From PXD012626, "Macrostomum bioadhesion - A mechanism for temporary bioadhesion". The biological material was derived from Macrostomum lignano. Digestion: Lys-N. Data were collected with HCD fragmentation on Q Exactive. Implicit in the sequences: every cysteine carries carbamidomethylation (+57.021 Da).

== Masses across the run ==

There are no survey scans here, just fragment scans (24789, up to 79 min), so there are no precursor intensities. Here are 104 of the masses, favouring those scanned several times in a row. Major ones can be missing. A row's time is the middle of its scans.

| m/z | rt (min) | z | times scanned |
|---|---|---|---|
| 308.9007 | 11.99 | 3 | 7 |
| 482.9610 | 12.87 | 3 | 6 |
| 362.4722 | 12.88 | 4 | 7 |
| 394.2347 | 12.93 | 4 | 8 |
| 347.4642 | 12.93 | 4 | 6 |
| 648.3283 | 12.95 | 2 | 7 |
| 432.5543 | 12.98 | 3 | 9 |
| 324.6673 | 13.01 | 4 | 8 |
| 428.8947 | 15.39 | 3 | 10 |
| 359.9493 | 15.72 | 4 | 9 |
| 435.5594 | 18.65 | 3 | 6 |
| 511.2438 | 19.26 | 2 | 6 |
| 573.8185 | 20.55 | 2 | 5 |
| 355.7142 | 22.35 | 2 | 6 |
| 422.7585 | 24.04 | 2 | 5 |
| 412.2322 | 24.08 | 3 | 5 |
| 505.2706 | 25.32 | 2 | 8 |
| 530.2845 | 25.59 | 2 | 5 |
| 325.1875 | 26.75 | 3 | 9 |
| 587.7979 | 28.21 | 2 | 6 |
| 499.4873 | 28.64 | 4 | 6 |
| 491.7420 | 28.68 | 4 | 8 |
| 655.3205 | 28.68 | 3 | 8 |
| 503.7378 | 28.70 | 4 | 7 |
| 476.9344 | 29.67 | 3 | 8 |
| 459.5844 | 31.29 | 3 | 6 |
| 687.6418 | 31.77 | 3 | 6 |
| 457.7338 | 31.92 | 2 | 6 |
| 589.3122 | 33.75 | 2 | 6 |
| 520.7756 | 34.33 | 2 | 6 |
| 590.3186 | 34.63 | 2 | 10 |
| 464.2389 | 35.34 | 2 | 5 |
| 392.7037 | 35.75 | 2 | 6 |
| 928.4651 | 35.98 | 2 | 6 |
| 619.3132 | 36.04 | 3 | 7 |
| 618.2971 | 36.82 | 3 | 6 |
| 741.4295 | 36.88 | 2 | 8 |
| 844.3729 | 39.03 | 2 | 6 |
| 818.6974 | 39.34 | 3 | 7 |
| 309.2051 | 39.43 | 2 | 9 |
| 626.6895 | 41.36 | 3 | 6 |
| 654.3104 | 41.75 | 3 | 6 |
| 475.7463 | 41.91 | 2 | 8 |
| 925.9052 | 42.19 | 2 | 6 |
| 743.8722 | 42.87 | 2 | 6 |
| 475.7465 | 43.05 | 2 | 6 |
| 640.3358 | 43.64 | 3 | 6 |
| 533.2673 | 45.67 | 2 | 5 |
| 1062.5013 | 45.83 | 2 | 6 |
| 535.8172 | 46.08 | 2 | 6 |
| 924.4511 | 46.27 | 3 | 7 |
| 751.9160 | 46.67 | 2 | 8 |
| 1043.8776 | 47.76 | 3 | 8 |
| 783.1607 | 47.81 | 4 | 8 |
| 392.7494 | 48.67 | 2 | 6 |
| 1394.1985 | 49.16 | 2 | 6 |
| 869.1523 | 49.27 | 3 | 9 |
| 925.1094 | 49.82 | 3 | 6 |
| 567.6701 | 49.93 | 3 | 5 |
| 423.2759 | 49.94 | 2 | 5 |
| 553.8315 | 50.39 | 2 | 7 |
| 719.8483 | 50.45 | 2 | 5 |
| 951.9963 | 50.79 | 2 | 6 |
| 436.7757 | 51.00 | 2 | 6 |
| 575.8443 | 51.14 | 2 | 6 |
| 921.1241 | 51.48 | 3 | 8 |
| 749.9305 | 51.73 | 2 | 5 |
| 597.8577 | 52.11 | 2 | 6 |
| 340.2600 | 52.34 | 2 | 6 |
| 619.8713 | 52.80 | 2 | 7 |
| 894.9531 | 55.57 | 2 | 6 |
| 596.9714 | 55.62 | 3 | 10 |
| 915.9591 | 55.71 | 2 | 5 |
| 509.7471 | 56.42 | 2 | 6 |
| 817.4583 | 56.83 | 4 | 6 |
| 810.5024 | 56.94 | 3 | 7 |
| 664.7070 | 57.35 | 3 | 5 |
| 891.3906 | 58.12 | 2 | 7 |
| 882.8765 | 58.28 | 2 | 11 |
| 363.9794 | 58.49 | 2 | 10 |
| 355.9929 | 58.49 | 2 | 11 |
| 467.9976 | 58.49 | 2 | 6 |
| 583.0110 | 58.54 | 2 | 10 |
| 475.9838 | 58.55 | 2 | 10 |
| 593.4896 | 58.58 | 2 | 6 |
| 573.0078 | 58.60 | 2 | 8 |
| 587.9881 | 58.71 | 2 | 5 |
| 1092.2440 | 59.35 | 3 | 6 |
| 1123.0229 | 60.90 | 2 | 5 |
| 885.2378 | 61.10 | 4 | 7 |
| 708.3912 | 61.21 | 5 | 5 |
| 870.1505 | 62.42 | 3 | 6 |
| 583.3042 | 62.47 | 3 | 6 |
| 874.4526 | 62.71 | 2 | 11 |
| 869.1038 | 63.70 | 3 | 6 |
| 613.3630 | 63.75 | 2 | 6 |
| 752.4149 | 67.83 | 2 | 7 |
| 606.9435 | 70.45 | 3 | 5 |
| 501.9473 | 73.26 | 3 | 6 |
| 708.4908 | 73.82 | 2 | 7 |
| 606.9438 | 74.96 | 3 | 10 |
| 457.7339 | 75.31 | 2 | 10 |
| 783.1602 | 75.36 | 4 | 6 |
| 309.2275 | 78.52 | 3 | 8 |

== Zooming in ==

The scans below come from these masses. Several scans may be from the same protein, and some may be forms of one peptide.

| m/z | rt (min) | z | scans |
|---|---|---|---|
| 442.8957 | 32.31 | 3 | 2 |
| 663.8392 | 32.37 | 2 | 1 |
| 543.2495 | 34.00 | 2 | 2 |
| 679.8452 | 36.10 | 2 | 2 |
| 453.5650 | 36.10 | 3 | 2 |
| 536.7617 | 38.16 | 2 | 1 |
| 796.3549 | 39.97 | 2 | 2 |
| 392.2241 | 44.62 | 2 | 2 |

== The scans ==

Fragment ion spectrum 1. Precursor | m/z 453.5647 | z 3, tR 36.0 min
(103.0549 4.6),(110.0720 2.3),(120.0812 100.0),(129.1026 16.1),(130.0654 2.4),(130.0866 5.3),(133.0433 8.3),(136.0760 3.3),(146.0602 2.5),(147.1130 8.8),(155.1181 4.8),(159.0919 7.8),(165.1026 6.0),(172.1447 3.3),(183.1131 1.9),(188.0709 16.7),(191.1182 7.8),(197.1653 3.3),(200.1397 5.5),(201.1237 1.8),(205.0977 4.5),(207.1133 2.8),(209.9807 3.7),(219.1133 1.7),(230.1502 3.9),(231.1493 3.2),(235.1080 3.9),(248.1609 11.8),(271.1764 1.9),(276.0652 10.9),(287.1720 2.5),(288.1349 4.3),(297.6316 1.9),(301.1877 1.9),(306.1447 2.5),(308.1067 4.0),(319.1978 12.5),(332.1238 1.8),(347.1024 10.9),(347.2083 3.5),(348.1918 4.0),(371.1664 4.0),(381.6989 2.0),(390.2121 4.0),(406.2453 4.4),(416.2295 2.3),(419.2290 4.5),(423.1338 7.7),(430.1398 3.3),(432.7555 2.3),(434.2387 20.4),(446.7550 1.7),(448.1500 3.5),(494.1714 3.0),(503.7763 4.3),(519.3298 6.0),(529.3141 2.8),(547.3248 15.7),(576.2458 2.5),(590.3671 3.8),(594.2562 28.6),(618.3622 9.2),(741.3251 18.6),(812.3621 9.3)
Ion assignments: y1 +K = 147.1130; y2 +T = 248.1609; y3 +A = 319.1978; y5 +CD = 594.2562; y5²⁺ = 297.6316; y6 +F = 741.3251; y6²⁺ = 371.1664; y7 +A = 812.3621; b2 +KA = 200.1397; b3 +S = 287.1720; b4 +F = 434.2387; b5 +L = 547.3248; b6 +A = 618.3622; y1-H2O = 129.1026; y1-NH3 = 130.0866; y2-H2O = 230.1502; y3-H2O = 301.1877; y5-H2O = 576.2458; b2-NH3 = 183.1131; b4-H2O = 416.2295; b5-H2O = 529.3141; a2 = 172.1447; a4 = 406.2453; a5 = 519.3298; a6 = 590.3671; internal AF-CO = 191.1182; internal SF-CO = 207.1133; internal AF = 219.1133; internal SF = 235.1080; internal CD = 276.0652; internal ASF-H2O = 288.1349; internal ASF = 306.1447; internal FC = 308.1067; internal CDA = 347.1024; internal SFL = 348.1918; internal ASFL = 419.2290; internal FCD = 423.1338; internal CDAT = 448.1500; internal AFCD = 494.1714; imm. F = 120.0812; imm. C(cam) = 133.0433
Top hit: KASFLAFCDATK (99%)

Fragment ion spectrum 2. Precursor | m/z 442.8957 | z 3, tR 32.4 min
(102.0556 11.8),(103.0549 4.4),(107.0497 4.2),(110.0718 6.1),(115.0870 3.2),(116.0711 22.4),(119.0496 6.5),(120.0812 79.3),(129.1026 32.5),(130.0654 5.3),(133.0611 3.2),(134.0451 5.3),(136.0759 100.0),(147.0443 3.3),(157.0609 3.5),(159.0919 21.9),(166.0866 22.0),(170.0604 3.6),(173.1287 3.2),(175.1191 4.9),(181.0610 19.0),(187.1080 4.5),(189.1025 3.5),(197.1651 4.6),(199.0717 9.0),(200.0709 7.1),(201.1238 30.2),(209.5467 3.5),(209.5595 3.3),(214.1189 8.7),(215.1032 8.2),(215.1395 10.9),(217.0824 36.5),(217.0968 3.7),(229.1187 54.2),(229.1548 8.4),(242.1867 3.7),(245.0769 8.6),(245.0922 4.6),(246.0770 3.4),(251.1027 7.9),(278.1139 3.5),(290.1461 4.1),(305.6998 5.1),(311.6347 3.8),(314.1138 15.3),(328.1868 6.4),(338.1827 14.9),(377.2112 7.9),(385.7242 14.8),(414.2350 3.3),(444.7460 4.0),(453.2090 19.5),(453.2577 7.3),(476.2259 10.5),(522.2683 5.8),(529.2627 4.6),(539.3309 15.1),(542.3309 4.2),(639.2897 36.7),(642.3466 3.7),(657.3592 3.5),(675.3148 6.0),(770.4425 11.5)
Ion assignments: y1 +F = 166.0866; b2 +KL = 242.1867; b5 +KGD = 542.3309; b7 +LD = 770.4425; b7²⁺ = 385.7242; b7-NH3²⁺ = 377.2112; internal LKGD = 414.2350; imm. F = 120.0812; imm. Y = 136.0759
Top hit: KLKGDLDYNNF (70%)

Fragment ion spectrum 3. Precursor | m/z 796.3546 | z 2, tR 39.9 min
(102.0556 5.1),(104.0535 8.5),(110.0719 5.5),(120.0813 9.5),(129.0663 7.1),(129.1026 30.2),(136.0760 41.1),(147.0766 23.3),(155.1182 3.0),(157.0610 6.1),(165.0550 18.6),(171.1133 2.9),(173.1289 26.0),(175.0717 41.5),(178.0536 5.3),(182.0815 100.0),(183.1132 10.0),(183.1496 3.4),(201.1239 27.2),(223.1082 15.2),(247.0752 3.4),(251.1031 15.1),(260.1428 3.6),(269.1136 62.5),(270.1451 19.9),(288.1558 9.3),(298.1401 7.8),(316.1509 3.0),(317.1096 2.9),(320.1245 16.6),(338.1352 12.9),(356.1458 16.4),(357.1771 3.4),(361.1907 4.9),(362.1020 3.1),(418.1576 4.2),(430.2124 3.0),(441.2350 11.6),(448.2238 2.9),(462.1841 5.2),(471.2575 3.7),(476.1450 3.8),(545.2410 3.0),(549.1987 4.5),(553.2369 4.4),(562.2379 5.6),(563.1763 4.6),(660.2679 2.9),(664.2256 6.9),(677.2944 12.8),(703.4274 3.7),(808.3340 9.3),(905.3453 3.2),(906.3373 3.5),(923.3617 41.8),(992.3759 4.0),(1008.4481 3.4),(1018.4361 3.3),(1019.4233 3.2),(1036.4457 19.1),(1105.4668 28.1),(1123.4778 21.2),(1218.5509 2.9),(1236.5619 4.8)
Ion assignments: y1 +Y = 182.0815; y2 +S = 269.1136; y3 +S = 356.1458; b2 +KM = 260.1428; b3 +T = 361.1907; b4 +S = 448.2238; b6 +ND = 677.2944; b7 +M = 808.3340; b8 +D = 923.3617; b8²⁺ = 462.1841; b9 +I = 1036.4457; b10 +S = 1123.4778; b10²⁺ = 562.2379; b11 +I = 1236.5619; y2-H2O = 251.1031; y3-H2O = 338.1352; b4-H2O = 430.2124; b5-NH3 = 545.2410; b6-NH3 = 660.2679; b8-H2O = 905.3453; b8-NH3 = 906.3373; b9-H2O = 1018.4361; b9-NH3 = 1019.4233; b10-H2O = 1105.4668; b10-H2O²⁺ = 553.2369; b11-H2O = 1218.5509; a9 = 1008.4481; internal SS-CO = 147.0766; internal SS-H2O = 157.0610; internal IS-CO = 173.1289; internal SS = 175.0717; internal IS-H2O = 183.1132; internal IS = 201.1239; internal DM = 247.0752; internal SIS-H2O = 270.1451; internal SIS = 288.1558; internal DIS-H2O = 298.1401; internal DIS = 316.1509; internal SND = 317.1096; internal DMD = 362.1020; internal TSND = 418.1576; internal NDMD = 476.1450; imm. M = 104.0535; imm. Y = 136.0760
Top hit: KMTSNDMDISISSY (99%)

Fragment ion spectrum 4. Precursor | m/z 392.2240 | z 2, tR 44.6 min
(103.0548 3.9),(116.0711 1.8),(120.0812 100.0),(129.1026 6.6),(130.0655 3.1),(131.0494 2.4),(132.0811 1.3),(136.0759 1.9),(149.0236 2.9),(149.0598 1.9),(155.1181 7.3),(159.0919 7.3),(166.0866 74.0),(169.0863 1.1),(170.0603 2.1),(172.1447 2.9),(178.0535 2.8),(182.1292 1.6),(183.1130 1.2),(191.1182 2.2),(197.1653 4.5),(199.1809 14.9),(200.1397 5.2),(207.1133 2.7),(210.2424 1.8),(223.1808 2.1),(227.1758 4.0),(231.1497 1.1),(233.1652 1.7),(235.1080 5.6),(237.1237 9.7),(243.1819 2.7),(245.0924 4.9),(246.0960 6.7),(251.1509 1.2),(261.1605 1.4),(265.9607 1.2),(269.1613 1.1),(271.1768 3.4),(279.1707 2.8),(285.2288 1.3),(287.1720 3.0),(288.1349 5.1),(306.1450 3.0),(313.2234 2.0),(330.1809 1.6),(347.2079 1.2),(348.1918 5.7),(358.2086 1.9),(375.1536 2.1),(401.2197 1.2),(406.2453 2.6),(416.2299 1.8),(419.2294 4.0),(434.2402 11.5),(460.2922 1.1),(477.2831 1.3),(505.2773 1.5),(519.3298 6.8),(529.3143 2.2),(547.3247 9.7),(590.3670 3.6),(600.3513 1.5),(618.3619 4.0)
Relative to scan 1, this peptide measures about 575.24 Da lighter. Shared peaks include scan 1's b2, b3, b4, b5 and b6. Shifted by that mass: scan 1's y6 to 166.0866 (y1 here), y7 to 237.1237 (y2 here).
Ion assignments: y1 +F = 166.0866; y2 +A = 237.1237; b2 +KA = 200.1397; b3 +S = 287.1720; b4 +F = 434.2402; b5 +L = 547.3247; b6 +A = 618.3619; b2-H2O = 182.1292; b2-NH3 = 183.1130; b3-H2O = 269.1613; b4-H2O = 416.2299; b5-H2O = 529.3143; b6-H2O = 600.3513; a2 = 172.1447; a4 = 406.2453; a5 = 519.3298; a6 = 590.3670; internal SF-CO = 207.1133; internal FL-CO = 233.1652; internal SF = 235.1080; internal FL = 261.1605; internal ASF-H2O = 288.1349; internal ASF = 306.1450; internal SFL-H2O = 330.1809; internal SFL = 348.1918; internal ASFL = 419.2294; imm. F = 120.0812
Top hit: KASFLAF (99%)

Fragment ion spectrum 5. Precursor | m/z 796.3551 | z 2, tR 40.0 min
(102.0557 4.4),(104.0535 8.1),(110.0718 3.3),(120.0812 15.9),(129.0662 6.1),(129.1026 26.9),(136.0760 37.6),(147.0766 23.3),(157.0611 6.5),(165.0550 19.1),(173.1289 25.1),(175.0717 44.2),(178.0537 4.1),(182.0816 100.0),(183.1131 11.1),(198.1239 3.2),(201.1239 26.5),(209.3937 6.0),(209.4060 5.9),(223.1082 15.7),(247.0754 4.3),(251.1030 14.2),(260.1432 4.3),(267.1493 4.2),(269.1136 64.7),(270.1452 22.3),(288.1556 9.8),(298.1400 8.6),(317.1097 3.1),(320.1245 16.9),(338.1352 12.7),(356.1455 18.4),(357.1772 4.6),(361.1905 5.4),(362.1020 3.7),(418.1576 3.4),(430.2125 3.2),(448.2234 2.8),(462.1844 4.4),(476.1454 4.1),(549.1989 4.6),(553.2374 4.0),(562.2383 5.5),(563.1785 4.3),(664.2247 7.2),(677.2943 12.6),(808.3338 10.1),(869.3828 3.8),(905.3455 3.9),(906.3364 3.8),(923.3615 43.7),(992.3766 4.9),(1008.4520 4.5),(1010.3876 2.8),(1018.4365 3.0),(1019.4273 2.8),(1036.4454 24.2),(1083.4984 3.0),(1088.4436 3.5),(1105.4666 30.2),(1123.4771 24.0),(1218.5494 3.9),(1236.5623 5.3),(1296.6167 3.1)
Same precursor as scan 3 and at about the same time. Recurring here: scan 3's b8²⁺, b9, b10, b10²⁺, b11, y1, y2 and y3.
Ion assignments: y1 +Y = 182.0816; y2 +S = 269.1136; y3 +S = 356.1455; b2 +KM = 260.1432; b3 +T = 361.1905; b4 +S = 448.2234; b6 +ND = 677.2943; b7 +M = 808.3338; b8 +D = 923.3615; b8²⁺ = 462.1844; b9 +I = 1036.4454; b10 +S = 1123.4771; b10²⁺ = 562.2383; b11 +I = 1236.5623; y2-H2O = 251.1030; y3-H2O = 338.1352; b4-H2O = 430.2125; b8-H2O = 905.3455; b8-NH3 = 906.3364; b9-H2O = 1018.4365; b9-NH3 = 1019.4273; b10-H2O = 1105.4666; b10-H2O²⁺ = 553.2374; b11-H2O = 1218.5494; a9 = 1008.4520; internal SS-CO = 147.0766; internal SS-H2O = 157.0611; internal IS-CO = 173.1289; internal SS = 175.0717; internal IS-H2O = 183.1131; internal IS = 201.1239; internal DM = 247.0754; internal SIS-H2O = 270.1452; internal SIS = 288.1556; internal SND = 317.1097; internal DMD = 362.1020; internal TSND = 418.1576; internal NDMD = 476.1454; imm. M = 104.0535; imm. Y = 136.0760
Top hit: KMTSNDMDISISSY (99%)

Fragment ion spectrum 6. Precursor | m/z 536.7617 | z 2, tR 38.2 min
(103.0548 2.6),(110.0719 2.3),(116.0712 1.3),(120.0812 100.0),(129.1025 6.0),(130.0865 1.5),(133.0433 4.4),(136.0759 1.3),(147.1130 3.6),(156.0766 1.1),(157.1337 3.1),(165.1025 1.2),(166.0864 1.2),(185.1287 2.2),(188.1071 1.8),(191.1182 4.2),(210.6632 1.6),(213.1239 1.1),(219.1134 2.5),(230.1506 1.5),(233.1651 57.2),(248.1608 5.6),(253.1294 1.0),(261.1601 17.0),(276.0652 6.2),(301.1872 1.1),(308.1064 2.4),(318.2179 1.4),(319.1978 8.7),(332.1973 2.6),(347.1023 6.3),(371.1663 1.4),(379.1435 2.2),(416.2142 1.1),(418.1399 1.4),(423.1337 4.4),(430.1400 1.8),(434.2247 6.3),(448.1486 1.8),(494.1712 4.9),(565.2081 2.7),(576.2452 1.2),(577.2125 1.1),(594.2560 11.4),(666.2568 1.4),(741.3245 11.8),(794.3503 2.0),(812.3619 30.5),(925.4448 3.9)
Compared with scan 1, the neutral mass is about 286.16 Da lighter. Recurring here: that scan's y1, y2, y3, y5, y6, y6²⁺ and y7. Moved by the same mass: scan 1's b5 to 261.1601 (b2 here), b6 to 332.1973 (b3 here).
Ion assignments: y1 +K = 147.1130; y2 +T = 248.1608; y3 +A = 319.1978; y4 +D = 434.2247; y5 +C = 594.2560; y6 +F = 741.3245; y6²⁺ = 371.1663; y7 +A = 812.3619; y8 +L = 925.4448; b2 +FL = 261.1601; b3 +A = 332.1973; y1-H2O = 129.1025; y1-NH3 = 130.0865; y2-H2O = 230.1506; y3-H2O = 301.1872; y4-H2O = 416.2142; y5-H2O = 576.2452; y7-H2O = 794.3503; a2 = 233.1651; internal LA-CO = 157.1337; internal LA = 185.1287; internal AF-CO = 191.1182; internal AF = 219.1134; internal CD = 276.0652; internal FC = 308.1064; internal CDA = 347.1023; internal AFC = 379.1435; internal FCD = 423.1337; internal CDAT = 448.1486; internal AFCD = 494.1712; imm. F = 120.0812; imm. C(cam) = 133.0433
Top hit: FLAFCDATK (99%)

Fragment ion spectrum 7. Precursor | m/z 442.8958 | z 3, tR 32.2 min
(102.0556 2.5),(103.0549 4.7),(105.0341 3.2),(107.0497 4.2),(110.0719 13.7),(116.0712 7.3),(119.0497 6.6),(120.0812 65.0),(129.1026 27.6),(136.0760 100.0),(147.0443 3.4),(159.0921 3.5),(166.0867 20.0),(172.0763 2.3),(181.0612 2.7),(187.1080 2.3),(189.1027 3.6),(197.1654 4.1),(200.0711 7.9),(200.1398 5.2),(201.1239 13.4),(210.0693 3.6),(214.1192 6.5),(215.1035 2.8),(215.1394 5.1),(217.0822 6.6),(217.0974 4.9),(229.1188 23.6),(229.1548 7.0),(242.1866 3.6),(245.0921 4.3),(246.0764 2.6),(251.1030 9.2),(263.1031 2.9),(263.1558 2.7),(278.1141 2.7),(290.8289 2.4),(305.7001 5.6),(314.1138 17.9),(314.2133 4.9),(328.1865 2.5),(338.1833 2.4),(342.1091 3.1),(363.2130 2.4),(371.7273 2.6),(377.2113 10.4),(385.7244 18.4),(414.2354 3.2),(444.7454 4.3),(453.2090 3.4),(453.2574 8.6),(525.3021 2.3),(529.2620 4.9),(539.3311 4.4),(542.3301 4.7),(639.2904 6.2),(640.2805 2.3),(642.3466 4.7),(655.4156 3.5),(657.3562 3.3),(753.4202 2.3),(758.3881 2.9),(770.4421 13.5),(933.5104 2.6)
Ion assignments: y1 +F = 166.0867; b2 +KL = 242.1866; b5 +KGD = 542.3301; b6 +L = 655.4156; b7 +D = 770.4421; b7²⁺ = 385.7244; b8 +Y = 933.5104; y2-NH3 = 263.1031; b5-NH3 = 525.3021; b5-NH3²⁺ = 263.1558; b7-NH3 = 753.4202; b7-NH3²⁺ = 377.2113; internal DL-CO = 201.1239; internal DL = 229.1188; internal YN = 278.1141; internal LKGD = 414.2354; imm. F = 120.0812; imm. Y = 136.0760
Top hit: KLKGDLDYNNF (99%)

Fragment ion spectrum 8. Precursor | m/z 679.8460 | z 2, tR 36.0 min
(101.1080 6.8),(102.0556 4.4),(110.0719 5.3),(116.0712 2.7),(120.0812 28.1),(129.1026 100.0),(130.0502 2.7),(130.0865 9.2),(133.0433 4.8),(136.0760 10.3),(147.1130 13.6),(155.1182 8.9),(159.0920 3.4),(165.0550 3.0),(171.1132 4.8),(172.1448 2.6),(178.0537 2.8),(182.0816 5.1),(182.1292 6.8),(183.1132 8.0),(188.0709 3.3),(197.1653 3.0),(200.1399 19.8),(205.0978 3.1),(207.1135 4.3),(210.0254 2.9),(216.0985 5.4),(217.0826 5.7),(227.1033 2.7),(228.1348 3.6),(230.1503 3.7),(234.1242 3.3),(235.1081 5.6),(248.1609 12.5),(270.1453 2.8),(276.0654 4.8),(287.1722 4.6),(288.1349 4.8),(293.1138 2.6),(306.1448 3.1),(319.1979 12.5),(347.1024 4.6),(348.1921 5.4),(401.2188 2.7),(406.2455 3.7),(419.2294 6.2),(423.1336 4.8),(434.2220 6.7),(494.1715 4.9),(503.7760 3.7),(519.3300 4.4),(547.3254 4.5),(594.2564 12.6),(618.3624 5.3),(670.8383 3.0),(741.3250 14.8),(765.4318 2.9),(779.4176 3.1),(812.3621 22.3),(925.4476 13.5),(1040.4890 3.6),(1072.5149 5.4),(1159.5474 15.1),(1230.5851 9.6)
Same neutral mass as scan 1, at another charge and at about the same time. Recurring here: scan 1's b5, b6, y1, y2, y3, y5, y6 and y7.
Ion assignments: y1 +K = 147.1130; y2 +T = 248.1609; y3 +A = 319.1979; y4 +D = 434.2220; y5 +C = 594.2564; y6 +F = 741.3250; y7 +A = 812.3621; y9 +FL = 1072.5149; y10 +S = 1159.5474; y11 +A = 1230.5851; b2 +KA = 200.1399; b3 +S = 287.1722; b5 +FL = 547.3254; b6 +A = 618.3624; b7 +F = 765.4318; b9 +CD = 1040.4890; y1-H2O = 129.1026; y1-NH3 = 130.0865; y2-H2O = 230.1503; b2-H2O = 182.1292; b2-NH3 = 183.1132; b3-NH3 = 270.1453; a1 = 101.1080; a2 = 172.1448; a5 = 519.3300; precursor-H2O²⁺ = 670.8383; internal SF-CO = 207.1135; internal SF = 235.1081; internal CD = 276.0654; internal ASF-H2O = 288.1349; internal ASF = 306.1448; internal CDA = 347.1024; internal SFL = 348.1921; internal ASFL = 419.2294; internal FCD = 423.1336; internal AFCD = 494.1715; imm. F = 120.0812; imm. C(cam) = 133.0433
Top hit: KASFLAFCDATK (99%)

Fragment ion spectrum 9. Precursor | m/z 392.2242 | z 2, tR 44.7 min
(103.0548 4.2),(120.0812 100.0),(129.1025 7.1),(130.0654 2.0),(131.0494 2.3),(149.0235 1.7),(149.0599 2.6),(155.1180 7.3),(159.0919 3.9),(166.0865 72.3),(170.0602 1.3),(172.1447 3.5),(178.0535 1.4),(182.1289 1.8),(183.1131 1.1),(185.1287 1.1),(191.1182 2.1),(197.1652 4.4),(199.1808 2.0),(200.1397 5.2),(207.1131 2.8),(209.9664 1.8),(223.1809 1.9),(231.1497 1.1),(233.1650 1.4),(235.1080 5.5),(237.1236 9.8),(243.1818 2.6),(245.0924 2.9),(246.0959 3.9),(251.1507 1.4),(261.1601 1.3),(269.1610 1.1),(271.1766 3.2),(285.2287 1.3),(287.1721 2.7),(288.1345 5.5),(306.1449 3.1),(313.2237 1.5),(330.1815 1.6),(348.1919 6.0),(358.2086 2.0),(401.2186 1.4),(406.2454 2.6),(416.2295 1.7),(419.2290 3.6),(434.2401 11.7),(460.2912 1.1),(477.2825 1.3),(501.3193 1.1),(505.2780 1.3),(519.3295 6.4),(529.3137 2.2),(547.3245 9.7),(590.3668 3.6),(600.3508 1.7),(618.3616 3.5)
Same precursor as scan 4 and at about the same time. The peaks in common include that scan's b2, b3, b4, b5, b6, y1 and y2.
Ion assignments: y1 +F = 166.0865; y2 +A = 237.1236; b2 +KA = 200.1397; b3 +S = 287.1721; b4 +F = 434.2401; b5 +L = 547.3245; b6 +A = 618.3616; b2-H2O = 182.1289; b2-NH3 = 183.1131; b3-H2O = 269.1610; b4-H2O = 416.2295; b5-H2O = 529.3137; b6-H2O = 600.3508; a2 = 172.1447; a4 = 406.2454; a5 = 519.3295; a6 = 590.3668; internal LA = 185.1287; internal SF-CO = 207.1131; internal FL-CO = 233.1650; internal SF = 235.1080; internal FL = 261.1601; internal ASF-H2O = 288.1345; internal ASF = 306.1449; internal SFL-H2O = 330.1815; internal SFL = 348.1919; internal ASFL = 419.2290; imm. F = 120.0812
Top hit: KASFLAF (99%)

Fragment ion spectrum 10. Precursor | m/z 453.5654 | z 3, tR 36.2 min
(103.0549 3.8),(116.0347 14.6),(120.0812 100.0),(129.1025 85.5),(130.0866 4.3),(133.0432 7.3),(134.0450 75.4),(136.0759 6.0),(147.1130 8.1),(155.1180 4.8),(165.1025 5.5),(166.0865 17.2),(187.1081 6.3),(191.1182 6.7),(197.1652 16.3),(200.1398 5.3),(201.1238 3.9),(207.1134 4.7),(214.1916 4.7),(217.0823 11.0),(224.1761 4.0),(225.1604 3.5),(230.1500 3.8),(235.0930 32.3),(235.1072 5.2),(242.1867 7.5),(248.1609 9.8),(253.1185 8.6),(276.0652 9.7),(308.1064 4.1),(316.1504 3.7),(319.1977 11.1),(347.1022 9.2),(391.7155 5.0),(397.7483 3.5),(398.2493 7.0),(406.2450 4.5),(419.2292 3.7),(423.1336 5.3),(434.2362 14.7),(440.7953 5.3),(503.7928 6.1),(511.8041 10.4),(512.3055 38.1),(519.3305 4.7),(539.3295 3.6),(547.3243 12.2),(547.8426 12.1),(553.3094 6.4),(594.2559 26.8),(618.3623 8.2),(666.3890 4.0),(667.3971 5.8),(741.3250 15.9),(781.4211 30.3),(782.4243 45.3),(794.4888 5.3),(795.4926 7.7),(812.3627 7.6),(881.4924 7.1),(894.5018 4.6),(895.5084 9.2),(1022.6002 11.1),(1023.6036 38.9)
Same precursor as scan 1 and at about the same time. Shared peaks include that scan's b5, b6, y1, y2, y3, y5, y6 and y7.
Ion assignments: y1 +K = 147.1130; y2 +T = 248.1609; y3 +A = 319.1977; y5 +CD = 594.2559; y6 +F = 741.3250; y7 +A = 812.3627; b2 +KA = 200.1398; b4 +SF = 434.2362; b5 +L = 547.3243; b6 +A = 618.3623; y1-H2O = 129.1025; y1-NH3 = 130.0866; y2-H2O = 230.1500; a4 = 406.2450; a5 = 519.3305; internal CDA = 347.1022; internal ASFL = 419.2292; internal FCD = 423.1336; imm. F = 120.0812; imm. C(cam) = 133.0432
Top hit: KASFLAFCDATK (99%)

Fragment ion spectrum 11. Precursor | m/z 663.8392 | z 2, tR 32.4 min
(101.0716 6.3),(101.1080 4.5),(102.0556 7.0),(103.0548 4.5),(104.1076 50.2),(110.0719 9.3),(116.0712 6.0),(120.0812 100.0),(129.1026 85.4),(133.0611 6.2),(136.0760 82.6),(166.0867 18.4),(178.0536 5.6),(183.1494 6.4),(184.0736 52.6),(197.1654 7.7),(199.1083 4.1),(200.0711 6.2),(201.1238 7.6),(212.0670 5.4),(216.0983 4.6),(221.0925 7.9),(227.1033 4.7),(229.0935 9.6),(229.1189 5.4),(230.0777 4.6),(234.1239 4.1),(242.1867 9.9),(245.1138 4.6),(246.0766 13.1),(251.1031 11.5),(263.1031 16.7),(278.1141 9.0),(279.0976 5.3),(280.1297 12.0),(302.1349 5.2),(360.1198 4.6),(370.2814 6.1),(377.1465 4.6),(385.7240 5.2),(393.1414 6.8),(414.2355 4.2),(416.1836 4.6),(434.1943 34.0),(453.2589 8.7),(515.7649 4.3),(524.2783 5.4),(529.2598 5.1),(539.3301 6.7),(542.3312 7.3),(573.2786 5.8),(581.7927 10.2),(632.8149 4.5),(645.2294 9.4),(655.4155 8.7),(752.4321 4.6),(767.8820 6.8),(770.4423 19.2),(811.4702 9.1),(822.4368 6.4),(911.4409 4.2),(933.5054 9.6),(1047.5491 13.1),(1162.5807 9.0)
Same neutral mass as scan 7, in a different charge state and at about the same time. Shared peaks include scan 7's b2, b5, b6, b7, b7²⁺, b8 and y1.
Ion assignments: y1 +F = 166.0867; y2 +N = 280.1297; b2 +KL = 242.1867; b3 +K = 370.2814; b5 +GD = 542.3312; b6 +L = 655.4155; b7 +D = 770.4423; b7²⁺ = 385.7240; b8 +Y = 933.5054; b9 +N = 1047.5491; b9²⁺ = 524.2783; y2-NH3 = 263.1031; y3-NH3 = 377.1465; b7-H2O = 752.4321; b9-NH3²⁺ = 515.7649; a1 = 101.1080; internal DYN = 393.1414; internal LKGD = 414.2355; imm. F = 120.0812; imm. Y = 136.0760
Top hit: KLKGDLDYNNF (99%)

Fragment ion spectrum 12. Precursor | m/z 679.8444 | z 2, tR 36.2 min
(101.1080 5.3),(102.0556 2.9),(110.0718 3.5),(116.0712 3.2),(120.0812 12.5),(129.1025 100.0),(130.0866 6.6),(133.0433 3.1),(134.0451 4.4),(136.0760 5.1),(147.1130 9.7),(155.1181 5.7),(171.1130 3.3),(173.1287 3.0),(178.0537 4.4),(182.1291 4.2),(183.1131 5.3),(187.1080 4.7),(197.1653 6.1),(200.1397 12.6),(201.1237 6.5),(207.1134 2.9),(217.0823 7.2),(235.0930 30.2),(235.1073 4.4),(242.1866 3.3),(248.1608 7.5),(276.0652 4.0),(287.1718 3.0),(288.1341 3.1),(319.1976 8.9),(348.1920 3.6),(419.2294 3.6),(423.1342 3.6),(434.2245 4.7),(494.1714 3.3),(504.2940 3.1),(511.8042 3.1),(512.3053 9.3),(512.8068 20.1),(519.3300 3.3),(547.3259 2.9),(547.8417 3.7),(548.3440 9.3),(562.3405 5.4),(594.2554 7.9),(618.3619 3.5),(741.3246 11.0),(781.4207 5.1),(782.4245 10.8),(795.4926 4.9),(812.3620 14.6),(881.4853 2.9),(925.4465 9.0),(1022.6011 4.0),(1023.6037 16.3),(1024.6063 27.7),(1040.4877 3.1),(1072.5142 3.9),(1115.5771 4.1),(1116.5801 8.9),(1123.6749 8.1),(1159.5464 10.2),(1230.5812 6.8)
Same neutral mass as scan 10, at another charge and at about the same time. Recurring here: that scan's b5, b6, y1, y2, y3, y5, y6 and y7.
Ion assignments: y1 +K = 147.1130; y2 +T = 248.1608; y3 +A = 319.1976; y4 +D = 434.2245; y5 +C = 594.2554; y6 +F = 741.3246; y7 +A = 812.3620; y9 +FL = 1072.5142; y10 +S = 1159.5464; y11 +A = 1230.5812; b2 +KA = 200.1397; b3 +S = 287.1718; b5 +FL = 547.3259; b6 +A = 618.3619; b9 +FCD = 1040.4877; y1-H2O = 129.1025; y1-NH3 = 130.0866; b2-H2O = 182.1291; b2-NH3 = 183.1131; a1 = 101.1080; a5 = 519.3300; internal SFL = 348.1920; internal ASFL = 419.2294; internal FCD = 423.1342; internal AFCD = 494.1714; imm. F = 120.0812; imm. C(cam) = 133.0433
Top hit: KASFLAFCDATK (99%)

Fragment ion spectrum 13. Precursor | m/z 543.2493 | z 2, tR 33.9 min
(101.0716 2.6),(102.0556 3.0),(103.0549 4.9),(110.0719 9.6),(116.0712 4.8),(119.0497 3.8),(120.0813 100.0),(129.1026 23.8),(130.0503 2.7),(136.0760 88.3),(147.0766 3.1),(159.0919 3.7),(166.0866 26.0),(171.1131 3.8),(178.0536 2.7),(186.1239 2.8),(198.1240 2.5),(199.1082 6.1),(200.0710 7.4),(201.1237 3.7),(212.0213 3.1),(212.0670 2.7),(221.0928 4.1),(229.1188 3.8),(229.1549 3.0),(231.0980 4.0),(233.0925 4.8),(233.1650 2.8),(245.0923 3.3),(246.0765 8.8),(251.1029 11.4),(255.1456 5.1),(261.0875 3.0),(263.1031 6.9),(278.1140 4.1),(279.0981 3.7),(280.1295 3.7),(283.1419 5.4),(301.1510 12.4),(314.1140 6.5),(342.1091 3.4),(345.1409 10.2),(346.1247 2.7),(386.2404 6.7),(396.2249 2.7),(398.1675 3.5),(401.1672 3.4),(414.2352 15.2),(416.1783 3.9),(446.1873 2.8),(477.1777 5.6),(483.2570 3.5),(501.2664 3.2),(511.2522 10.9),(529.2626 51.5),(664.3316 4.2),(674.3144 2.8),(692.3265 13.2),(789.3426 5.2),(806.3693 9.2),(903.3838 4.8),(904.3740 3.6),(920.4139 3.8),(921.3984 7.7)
Compared with scan 11, this peptide measures about 241.18 Da lighter. Recurring here: that scan's y1 and y2. Shifted by that mass: scan 11's b5 to 301.1510 (b3 here), b6 to 414.2352 (b4 here), b7 to 529.2626 (b5 here), b8 to 692.3265 (b6 here), b9 to 806.3693 (b7 here).
Ion assignments: y1 +F = 166.0866; y2 +N = 280.1295; b2 +KG = 186.1239; b3 +D = 301.1510; b4 +L = 414.2352; b5 +D = 529.2626; b6 +Y = 692.3265; b7 +N = 806.3693; b8 +N = 920.4139; y2-NH3 = 263.1031; b3-H2O = 283.1419; b4-H2O = 396.2249; b4-NH3²⁺ = 199.1082; b5-H2O = 511.2522; b6-H2O = 674.3144; b7-NH3 = 789.3426; b8-NH3 = 903.3838; a4 = 386.2404; a5 = 501.2664; a6 = 664.3316; internal DL-CO = 201.1237; internal DL = 229.1188; internal DY-CO = 251.1029; internal YN = 278.1140; internal DY = 279.0981; internal GDLD = 401.1672; imm. F = 120.0813; imm. Y = 136.0760
Top hit: KGDLDYNNF (99%)

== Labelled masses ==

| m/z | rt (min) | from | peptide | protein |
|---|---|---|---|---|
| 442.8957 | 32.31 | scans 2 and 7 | KLKGDLDYNNF | FH2 domain-containing protein (A0A1I8GE80) |
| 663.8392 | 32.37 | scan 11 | KLKGDLDYNNF | FH2 domain-containing protein (A0A1I8GE80) |
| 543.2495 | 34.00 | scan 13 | KGDLDYNNF | FH2 domain-containing protein (A0A1I8GE80) |
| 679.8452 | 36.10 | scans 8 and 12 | KASFLAFCDATK | FH2 domain-containing protein (A0A1I8GE80) |
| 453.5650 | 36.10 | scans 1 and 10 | KASFLAFCDATK | FH2 domain-containing protein (A0A1I8GE80) |
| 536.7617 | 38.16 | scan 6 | FLAFCDATK | FH2 domain-containing protein (A0A1I8GE80) |
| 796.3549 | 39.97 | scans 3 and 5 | KMTSNDMDISISSY | FH2 domain-containing protein (A0A1I8GE80) |
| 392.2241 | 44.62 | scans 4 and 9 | KASFLAF | FH2 domain-containing protein (A0A1I8GE80) |

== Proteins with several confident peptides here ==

- Scans 1, 3, 4, 5, 6, 7, 8, 9, 10, 11, 12 and 13: 6 peptides of FH2 domain-containing protein (A0A1I8GE80). These scans cover residues 380-391, 416-429 and 434-444 of its 549 residues. Scan 2 may belong here too.